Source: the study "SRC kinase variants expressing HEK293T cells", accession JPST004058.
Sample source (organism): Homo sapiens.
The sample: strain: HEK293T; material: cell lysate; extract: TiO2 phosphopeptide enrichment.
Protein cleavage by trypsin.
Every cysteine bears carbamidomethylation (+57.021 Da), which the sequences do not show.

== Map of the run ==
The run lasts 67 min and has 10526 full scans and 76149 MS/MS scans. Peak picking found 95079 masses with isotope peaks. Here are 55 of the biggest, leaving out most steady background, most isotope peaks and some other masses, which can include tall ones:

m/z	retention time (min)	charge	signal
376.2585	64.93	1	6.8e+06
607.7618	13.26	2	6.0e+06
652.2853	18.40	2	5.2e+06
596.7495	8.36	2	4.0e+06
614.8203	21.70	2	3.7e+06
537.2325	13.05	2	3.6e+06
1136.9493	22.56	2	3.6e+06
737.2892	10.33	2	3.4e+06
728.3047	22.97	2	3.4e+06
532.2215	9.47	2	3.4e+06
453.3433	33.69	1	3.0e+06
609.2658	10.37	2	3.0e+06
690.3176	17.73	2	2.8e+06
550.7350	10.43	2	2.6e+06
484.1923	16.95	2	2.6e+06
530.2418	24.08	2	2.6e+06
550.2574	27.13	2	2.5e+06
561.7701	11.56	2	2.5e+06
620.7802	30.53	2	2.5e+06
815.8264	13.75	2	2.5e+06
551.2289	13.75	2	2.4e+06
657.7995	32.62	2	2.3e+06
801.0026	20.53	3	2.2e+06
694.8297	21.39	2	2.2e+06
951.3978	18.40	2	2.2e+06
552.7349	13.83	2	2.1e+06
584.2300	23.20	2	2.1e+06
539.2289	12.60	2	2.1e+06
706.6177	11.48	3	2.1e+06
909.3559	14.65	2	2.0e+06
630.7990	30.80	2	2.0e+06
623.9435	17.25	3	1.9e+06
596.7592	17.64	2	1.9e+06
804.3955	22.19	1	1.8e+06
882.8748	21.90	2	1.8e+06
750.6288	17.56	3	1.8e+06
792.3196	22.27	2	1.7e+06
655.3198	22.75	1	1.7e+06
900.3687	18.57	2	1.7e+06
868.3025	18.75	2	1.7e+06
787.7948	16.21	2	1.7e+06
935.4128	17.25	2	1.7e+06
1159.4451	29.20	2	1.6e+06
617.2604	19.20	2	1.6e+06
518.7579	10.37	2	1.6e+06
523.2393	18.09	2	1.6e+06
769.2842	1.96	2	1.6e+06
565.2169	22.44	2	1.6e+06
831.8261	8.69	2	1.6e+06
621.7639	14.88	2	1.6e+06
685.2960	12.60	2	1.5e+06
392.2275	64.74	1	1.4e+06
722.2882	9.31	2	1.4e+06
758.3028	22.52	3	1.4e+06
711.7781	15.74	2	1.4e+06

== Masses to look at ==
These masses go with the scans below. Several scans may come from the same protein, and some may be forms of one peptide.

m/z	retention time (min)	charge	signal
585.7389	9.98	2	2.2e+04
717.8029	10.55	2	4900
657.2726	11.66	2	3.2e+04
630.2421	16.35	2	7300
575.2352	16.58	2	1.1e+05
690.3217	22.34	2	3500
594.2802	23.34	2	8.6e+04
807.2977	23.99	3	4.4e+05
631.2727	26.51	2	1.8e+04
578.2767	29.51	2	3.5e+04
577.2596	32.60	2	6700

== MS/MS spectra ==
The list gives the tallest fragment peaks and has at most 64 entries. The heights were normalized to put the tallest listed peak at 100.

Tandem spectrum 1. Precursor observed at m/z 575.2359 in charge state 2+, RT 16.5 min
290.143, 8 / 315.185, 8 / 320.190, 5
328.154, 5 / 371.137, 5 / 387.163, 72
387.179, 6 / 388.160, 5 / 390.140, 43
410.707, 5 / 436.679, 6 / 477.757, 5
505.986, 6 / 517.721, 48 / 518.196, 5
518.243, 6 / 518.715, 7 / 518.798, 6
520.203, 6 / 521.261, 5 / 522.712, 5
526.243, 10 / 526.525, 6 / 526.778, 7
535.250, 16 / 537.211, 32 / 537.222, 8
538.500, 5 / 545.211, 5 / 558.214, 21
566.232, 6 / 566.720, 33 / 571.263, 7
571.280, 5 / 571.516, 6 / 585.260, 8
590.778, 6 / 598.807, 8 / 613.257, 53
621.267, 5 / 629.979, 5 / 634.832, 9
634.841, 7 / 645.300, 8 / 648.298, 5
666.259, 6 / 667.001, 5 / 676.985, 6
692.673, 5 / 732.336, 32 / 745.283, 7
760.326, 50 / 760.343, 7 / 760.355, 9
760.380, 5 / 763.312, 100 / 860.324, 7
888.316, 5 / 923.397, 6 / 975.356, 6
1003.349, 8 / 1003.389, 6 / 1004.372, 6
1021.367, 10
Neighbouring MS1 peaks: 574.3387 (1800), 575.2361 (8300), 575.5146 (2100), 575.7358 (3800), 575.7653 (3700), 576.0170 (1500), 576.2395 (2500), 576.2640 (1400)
Peak assignments:
- 390.140: y2 +Y(+79.97)K
- 537.211: y3 +F
- 666.259: y4 +E
- 763.312: y5 +P
- 517.721: y7²⁺ +RD
- 387.163: b3 +DRD
- 613.257: b5 +PE
- 760.326: b6 +F
- 1003.349: b7 +Y(+79.97)
- 860.324: y6-H2O
- 585.260: a5
- 732.336: a6
- 975.356: a7
- 526.243: p-H3PO4²⁺
- 566.232: p-H2O²⁺
- 566.720: p-NH3²⁺
Candidate sequences:
1) DRDPEFY(+79.97)K, probability 0.99

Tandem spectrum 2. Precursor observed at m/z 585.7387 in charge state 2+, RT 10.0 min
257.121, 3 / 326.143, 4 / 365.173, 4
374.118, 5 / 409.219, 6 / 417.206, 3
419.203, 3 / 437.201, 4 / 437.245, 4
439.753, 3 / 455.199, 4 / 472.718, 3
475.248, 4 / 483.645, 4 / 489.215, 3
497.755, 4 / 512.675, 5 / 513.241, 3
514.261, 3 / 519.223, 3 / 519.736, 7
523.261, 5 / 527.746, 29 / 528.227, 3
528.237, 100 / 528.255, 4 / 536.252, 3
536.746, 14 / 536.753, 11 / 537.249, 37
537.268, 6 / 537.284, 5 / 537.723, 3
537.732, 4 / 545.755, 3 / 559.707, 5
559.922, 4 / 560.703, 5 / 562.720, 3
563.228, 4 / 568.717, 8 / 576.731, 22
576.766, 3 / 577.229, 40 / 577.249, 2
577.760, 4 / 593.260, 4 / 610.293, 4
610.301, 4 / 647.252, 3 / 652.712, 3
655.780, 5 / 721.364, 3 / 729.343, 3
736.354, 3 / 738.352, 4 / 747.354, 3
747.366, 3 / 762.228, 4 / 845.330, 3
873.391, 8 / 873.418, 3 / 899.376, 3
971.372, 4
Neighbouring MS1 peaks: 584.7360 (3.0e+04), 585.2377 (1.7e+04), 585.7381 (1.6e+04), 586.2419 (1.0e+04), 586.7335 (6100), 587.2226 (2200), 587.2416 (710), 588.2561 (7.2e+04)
Peak assignments:
- 409.219: y3 +SFR
- 523.261: y4 +N
- 610.293: y5 +S
- 747.354: y6 +H
- 971.372: y8 +GS(+79.97)
- 257.121: b3 +QAG
- 729.343: y6-H2O
- 365.173: y6-H2O²⁺
- 873.391: y8-H3PO4
- 437.201: y8-H3PO4²⁺
- 472.718: y9-H3PO4²⁺
- 326.143: b4-H3PO4
- 536.753: p-H3PO4²⁺
- 576.731: p-H2O²⁺
- 577.229: p-NH3²⁺
Candidate sequences:
1) QAGS(+79.97)HSNSFR, probability 0.98

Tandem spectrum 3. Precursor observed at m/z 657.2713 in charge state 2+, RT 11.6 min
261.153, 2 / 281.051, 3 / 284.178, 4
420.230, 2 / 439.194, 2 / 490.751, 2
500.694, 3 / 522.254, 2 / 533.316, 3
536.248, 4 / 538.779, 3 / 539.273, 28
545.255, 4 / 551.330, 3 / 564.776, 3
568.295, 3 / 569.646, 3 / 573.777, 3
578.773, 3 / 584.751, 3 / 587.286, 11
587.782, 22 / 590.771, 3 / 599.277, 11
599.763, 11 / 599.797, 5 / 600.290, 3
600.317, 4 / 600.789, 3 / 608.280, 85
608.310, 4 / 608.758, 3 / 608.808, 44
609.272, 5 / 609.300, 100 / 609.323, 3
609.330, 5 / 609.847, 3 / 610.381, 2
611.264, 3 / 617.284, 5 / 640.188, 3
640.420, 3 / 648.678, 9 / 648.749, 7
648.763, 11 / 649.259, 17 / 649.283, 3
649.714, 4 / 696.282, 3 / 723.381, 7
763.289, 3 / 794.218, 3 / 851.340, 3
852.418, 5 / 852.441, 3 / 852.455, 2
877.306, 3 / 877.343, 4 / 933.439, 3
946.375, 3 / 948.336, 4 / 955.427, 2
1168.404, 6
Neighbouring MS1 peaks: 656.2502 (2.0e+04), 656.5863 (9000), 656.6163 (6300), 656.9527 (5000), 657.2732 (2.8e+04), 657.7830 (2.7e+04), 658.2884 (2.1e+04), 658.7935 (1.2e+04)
Peak assignments:
- 261.153: y2 +NK
- 877.343: y7
- 617.284: y6-NH3
- 946.375: y8-H3PO4
- 696.282: b5-H3PO4
- 877.306: b6-H2O
- 948.336: b7-H2O
- 608.280: p-H3PO4²⁺
- 648.749: p-NH3²⁺
Candidate sequences:
1) RLS(+79.97)Y(+79.97)NTASNK, probability 0.90

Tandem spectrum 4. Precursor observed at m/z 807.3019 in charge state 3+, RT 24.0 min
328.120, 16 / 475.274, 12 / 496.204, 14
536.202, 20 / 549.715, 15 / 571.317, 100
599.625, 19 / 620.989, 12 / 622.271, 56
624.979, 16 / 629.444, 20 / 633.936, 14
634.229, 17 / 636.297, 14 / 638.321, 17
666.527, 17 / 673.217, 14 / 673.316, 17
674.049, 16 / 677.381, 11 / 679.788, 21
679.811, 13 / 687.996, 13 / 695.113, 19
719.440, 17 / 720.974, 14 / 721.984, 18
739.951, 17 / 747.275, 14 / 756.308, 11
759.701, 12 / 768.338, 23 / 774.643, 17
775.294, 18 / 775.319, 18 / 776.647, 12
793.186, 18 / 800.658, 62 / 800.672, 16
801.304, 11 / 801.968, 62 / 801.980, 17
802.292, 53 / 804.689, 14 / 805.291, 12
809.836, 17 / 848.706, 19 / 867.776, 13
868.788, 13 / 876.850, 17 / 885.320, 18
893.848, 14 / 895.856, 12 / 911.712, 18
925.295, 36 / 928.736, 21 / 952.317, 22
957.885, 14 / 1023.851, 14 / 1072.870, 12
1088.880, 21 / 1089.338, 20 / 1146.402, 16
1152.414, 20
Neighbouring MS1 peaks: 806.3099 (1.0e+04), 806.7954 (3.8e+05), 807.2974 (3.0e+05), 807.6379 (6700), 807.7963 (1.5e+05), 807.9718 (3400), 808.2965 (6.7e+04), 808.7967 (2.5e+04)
Peak assignments:
- 571.317: y5
- 622.271: y10²⁺
- 679.788: y11²⁺ +D
- 801.304: y12²⁺ +Y(+79.97)
- 893.848: y14²⁺ +AN
- 1072.870: y16²⁺ +Y(+79.97)D
- 1146.402: y17²⁺ +F
- 634.229: b4
- 867.776: b12²⁺
- 925.295: b13²⁺ +D
- 885.320: y14-NH3²⁺
- 802.292: b6-NH3
- 774.643: p-H3PO4³⁺
Candidate sequences:
1) KFY(+79.97)DANY(+79.97)DGKEY(+79.97)DPVEAR, probability 0.85
2) anything else, probability 0.15

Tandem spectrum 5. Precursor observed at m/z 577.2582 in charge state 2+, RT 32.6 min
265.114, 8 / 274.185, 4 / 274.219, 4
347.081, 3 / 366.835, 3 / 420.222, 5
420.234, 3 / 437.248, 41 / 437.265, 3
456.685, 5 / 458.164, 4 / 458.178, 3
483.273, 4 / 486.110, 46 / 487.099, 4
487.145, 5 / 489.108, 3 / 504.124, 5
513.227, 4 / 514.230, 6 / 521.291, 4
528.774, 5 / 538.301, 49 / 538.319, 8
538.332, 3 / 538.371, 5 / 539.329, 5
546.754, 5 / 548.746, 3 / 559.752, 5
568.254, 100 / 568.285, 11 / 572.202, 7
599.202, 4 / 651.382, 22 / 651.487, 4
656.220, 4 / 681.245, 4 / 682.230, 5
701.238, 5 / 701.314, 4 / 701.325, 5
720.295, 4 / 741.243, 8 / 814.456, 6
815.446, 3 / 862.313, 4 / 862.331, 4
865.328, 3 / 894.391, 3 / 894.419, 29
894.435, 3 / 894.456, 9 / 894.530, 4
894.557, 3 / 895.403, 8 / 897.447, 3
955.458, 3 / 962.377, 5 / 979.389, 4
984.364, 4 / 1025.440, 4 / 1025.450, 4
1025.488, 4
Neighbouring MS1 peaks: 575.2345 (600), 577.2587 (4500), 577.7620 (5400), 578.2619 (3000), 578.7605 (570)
Peak assignments:
- 274.185: y2 +VR
- 437.248: y3 +Y
- 538.301: y4 +T
- 651.382: y5 +I
- 894.419: y6 +Y(+79.97)
- 1025.450: y7 +M
- 513.227: y7²⁺
- 979.389: b7
- 420.222: y3-NH3
- 486.110: b3-NH3
- 599.202: b4-NH3
- 862.313: b6-H2O
- 962.377: b7-NH3
- 568.254: p-H2O²⁺
- 458.164: internal-Y(+79.97)IT
Candidate sequences:
1) QMY(+79.97)ITYVR, probability 0.99

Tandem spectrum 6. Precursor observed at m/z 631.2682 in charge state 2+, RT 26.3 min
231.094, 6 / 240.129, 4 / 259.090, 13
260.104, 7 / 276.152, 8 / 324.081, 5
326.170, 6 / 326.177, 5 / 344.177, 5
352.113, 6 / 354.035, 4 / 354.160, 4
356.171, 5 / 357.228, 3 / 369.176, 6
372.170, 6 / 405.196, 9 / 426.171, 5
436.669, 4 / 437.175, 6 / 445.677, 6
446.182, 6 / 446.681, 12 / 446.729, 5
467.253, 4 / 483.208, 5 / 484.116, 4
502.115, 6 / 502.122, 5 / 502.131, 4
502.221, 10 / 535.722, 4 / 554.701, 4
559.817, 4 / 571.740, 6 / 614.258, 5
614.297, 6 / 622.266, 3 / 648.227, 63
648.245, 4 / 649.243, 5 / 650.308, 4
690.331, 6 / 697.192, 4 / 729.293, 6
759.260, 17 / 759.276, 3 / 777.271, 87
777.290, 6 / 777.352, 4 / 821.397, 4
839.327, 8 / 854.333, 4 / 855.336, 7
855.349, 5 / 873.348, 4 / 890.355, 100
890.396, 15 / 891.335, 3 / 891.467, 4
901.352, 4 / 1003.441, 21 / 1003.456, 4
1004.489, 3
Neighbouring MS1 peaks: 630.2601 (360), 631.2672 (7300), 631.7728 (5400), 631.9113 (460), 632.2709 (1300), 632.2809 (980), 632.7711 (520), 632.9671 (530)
Peak assignments:
- 276.152: y2 +EK
- 405.196: y3 +E
- 648.227: y4 +Y(+79.97)
- 777.271: y5 +E
- 890.355: y6 +L
- 445.677: y6²⁺
- 1003.441: y7 +L
- 502.221: y7²⁺
- 259.090: b2 +EE
- 372.170: b3 +L
- 614.297: b5 +LE
- 759.260: y5-H2O
- 436.669: y6-H2O²⁺
- 437.175: y6-NH3²⁺
- 354.160: b3-H2O
- 467.253: b4-H2O
- 839.327: b6-H2O
- 231.094: a2
- 344.177: a3
- 622.266: p-H2O²⁺
- 502.122: internal-EY(+79.97)E
Candidate sequences:
1) EELLEY(+79.97)EEK, probability 0.99

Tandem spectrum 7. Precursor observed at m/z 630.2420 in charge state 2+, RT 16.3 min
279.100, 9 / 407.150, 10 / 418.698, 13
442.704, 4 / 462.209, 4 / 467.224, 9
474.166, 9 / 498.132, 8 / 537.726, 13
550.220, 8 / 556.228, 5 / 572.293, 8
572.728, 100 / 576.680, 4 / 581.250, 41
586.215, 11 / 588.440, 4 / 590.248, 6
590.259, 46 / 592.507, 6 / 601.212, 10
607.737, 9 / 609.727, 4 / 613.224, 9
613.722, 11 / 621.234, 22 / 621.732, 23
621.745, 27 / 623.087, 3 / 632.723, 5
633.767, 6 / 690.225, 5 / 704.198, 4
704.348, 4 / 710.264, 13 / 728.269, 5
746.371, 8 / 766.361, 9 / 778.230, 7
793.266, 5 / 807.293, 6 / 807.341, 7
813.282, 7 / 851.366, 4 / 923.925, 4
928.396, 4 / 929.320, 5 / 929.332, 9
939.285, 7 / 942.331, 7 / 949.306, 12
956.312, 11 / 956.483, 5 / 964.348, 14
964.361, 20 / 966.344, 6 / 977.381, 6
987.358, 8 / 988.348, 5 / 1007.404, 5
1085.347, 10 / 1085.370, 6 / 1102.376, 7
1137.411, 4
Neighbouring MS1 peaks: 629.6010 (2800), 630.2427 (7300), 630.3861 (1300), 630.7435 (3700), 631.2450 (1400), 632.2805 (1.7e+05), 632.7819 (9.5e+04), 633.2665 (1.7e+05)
Peak assignments:
- 467.224: y3 +YER
- 710.264: y4 +Y(+79.97)
- 572.728: y7²⁺ +YDR
- 279.100: b2 +DY
- 550.220: b4 +DR
- 793.266: b5 +Y(+79.97)
- 956.312: b6 +Y
- 1085.370: b7 +E
- 964.361: y6-NH3
- 939.285: b6-NH3
- 581.250: p-H3PO4²⁺
- 621.234: p-H2O²⁺
- 621.732: p-NH3²⁺
Candidate sequences:
1) DYDRY(+79.97)YER, probability 0.85
2) DYDRYY(+79.97)ER, probability 0.10

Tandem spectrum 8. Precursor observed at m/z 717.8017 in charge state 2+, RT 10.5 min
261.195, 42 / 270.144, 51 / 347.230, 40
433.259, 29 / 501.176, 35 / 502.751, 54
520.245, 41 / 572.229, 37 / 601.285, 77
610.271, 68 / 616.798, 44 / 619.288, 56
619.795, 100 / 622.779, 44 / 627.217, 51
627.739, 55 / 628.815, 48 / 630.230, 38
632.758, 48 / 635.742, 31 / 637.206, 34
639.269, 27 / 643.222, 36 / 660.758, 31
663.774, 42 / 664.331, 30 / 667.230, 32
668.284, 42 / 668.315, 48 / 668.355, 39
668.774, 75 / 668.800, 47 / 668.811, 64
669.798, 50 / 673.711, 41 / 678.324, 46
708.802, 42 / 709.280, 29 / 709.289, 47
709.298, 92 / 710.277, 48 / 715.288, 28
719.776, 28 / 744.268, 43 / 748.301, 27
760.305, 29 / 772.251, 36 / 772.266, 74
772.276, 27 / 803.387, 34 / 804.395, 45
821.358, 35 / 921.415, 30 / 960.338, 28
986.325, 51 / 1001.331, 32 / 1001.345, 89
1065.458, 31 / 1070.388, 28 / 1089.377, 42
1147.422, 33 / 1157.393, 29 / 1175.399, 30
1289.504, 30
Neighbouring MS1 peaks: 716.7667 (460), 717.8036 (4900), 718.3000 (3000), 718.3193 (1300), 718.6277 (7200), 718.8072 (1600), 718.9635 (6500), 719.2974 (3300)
Peak assignments:
- 347.230: y3 +SLK
- 921.415: y8
- 643.222: b4
- 772.266: b5 +E
- 1001.331: b7 +ND
- 501.176: b7²⁺
- 1175.399: b9 +SS
- 1157.393: b9-H2O
- 635.742: b10-H2O²⁺
- 744.268: a5
- 668.811: p-H3PO4²⁺
- 708.802: p-H2O²⁺
- 709.289: p-NH3²⁺
Candidate sequences:
1) Y(+79.97)RNEENDSSLK, probability 0.98

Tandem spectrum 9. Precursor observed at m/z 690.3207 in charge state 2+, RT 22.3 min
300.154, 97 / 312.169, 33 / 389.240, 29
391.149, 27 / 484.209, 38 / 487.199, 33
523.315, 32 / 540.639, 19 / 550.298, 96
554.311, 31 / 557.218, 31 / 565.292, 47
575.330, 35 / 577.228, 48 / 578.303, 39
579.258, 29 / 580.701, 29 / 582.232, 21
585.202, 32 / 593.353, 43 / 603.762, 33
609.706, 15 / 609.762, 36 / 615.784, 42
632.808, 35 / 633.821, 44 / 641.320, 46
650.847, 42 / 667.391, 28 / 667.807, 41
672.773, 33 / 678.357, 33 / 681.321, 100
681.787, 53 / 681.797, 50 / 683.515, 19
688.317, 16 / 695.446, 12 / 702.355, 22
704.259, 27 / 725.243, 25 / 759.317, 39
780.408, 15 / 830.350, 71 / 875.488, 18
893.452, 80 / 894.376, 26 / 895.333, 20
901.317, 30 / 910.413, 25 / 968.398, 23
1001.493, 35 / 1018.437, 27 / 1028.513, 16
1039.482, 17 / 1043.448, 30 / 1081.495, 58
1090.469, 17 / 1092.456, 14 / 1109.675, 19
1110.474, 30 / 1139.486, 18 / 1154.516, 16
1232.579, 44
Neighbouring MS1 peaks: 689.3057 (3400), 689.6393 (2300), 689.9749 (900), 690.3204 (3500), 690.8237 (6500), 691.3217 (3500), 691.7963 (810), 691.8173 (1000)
Peak assignments:
- 487.199: y3 +PY(+79.97)K
- 759.317: y6 +GTN
- 830.350: y7 +A
- 484.209: y8²⁺ +H
- 632.808: y11²⁺ +ALI
- 300.154: b3 +DAL
- 550.298: b5 +IH
- 678.357: b7 +AG
- 893.452: b9 +TN
- 641.320: p-H3PO4²⁺
- 681.321: p-H2O²⁺
- 681.797: p-NH3²⁺
Candidate sequences:
1) DALIHAGTNPY(+79.97)K, probability 0.99

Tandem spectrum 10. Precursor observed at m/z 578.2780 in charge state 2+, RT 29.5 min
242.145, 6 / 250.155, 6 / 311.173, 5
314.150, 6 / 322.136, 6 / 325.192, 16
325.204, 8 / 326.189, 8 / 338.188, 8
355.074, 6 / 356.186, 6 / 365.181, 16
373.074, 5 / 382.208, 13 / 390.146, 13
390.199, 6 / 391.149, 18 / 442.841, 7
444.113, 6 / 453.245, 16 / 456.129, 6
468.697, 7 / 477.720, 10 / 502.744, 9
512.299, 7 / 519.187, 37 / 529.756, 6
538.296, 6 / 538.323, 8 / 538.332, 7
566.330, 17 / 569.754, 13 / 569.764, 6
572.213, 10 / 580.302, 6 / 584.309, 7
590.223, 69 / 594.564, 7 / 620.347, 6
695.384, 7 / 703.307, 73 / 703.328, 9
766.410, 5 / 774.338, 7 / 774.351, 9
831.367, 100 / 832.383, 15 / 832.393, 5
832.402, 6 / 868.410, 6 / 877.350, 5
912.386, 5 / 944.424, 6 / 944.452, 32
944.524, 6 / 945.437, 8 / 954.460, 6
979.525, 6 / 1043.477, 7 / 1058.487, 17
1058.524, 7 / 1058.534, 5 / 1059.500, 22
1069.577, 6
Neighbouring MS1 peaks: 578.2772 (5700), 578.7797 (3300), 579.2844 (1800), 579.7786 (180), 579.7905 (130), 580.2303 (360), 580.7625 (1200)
Peak assignments:
- 390.146: y2 +Y(+79.97)K
- 519.187: y3 +E
- 590.223: y4 +A
- 703.307: y5 +I
- 774.338: y6 +A
- 831.367: y7 +G
- 944.452: y8 +L
- 1058.487: y9 +N
- 529.756: y9²⁺
- 325.192: b3 +PNL
- 382.208: b4 +G
- 453.245: b5 +A
- 566.330: b6 +I
- 766.410: b8 +AE
- 572.213: y4-H2O
- 365.181: b4-NH3
- 620.347: b7-NH3
- 538.332: a6
- 569.764: p-NH3²⁺
- 444.113: internal-AEY(+79.97)
- 1059.500: y9 iso1
Candidate sequences:
1) PNLGAIAEY(+79.97)K, probability 0.99

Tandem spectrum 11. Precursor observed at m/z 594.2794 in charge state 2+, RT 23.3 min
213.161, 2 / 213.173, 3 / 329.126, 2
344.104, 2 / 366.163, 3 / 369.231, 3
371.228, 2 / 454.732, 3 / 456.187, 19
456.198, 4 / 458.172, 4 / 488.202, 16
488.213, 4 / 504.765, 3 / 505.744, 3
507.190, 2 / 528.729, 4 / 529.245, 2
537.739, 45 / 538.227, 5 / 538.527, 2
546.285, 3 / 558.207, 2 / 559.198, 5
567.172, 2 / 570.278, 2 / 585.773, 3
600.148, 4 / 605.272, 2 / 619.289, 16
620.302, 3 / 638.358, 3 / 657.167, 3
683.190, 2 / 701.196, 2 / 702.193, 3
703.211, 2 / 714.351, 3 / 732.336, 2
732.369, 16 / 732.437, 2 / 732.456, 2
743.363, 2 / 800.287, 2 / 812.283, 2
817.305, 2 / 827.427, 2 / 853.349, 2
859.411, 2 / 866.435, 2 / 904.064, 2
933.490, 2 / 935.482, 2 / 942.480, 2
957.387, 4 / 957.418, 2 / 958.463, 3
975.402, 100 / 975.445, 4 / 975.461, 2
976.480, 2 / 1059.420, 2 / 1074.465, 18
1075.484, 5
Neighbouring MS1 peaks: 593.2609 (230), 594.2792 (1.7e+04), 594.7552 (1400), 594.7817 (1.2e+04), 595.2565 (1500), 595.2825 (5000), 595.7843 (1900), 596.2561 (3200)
Peak assignments:
- 619.289: y4
- 732.369: y5 +L
- 975.402: y6 +Y(+79.97)
- 488.202: y6²⁺
- 1074.465: y7 +V
- 537.739: y7²⁺
- 213.161: b2 +IV
- 456.187: b3 +Y(+79.97)
- 714.351: y5-H2O
- 957.387: y6-H2O
- 528.729: y7-H2O²⁺
- 585.773: p-NH3²⁺
- 458.172: internal-LY(+79.97)T
- 600.148: internal-Y(+79.97)LY(+79.97)
- 701.196: internal-Y(+79.97)LY(+79.97)T
Candidate sequences:
1) IVY(+79.97)LY(+79.97)TKK, probability 0.99

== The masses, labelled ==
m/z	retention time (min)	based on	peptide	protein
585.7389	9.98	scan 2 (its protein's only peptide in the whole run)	QAGS(+79.97)HSNSFR	PTPRA (rests on one peptide)
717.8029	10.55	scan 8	Y(+79.97)RNEENDSSLK	PWWP2A
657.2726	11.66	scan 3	RLS(+79.97)Y(+79.97)NTASNK	RPL34
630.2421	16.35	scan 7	DYDRY(+79.97)YER (site uncertain)	RBM27
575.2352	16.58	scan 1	DRDPEFY(+79.97)K	NOC2L
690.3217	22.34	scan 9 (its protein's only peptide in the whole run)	DALIHAGTNPY(+79.97)K	ZNF550 (rests on one peptide)
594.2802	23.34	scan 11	IVY(+79.97)LY(+79.97)TKK	RPL34
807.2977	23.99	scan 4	KFY(+79.97)DANY(+79.97)DGKEY(+79.97)DPVEAR	MAPRE2
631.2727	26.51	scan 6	EELLEY(+79.97)EEK	USP5
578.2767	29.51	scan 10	PNLGAIAEY(+79.97)K	SMC4
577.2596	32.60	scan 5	QMY(+79.97)ITYVR	NOC2L

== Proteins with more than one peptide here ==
- Scans 1 and 5: 2 peptides of Nucleolar complex protein 2 homolog (NOC2L, Q9Y3T9). These scans cover residues 78-85 and 335-342 of its 749 residues.
- Scans 3 and 11: 2 peptides of Large ribosomal subunit protein eL34 (RPL34, P49207). These scans cover residues 10-19 and 30-37 of its 117 residues.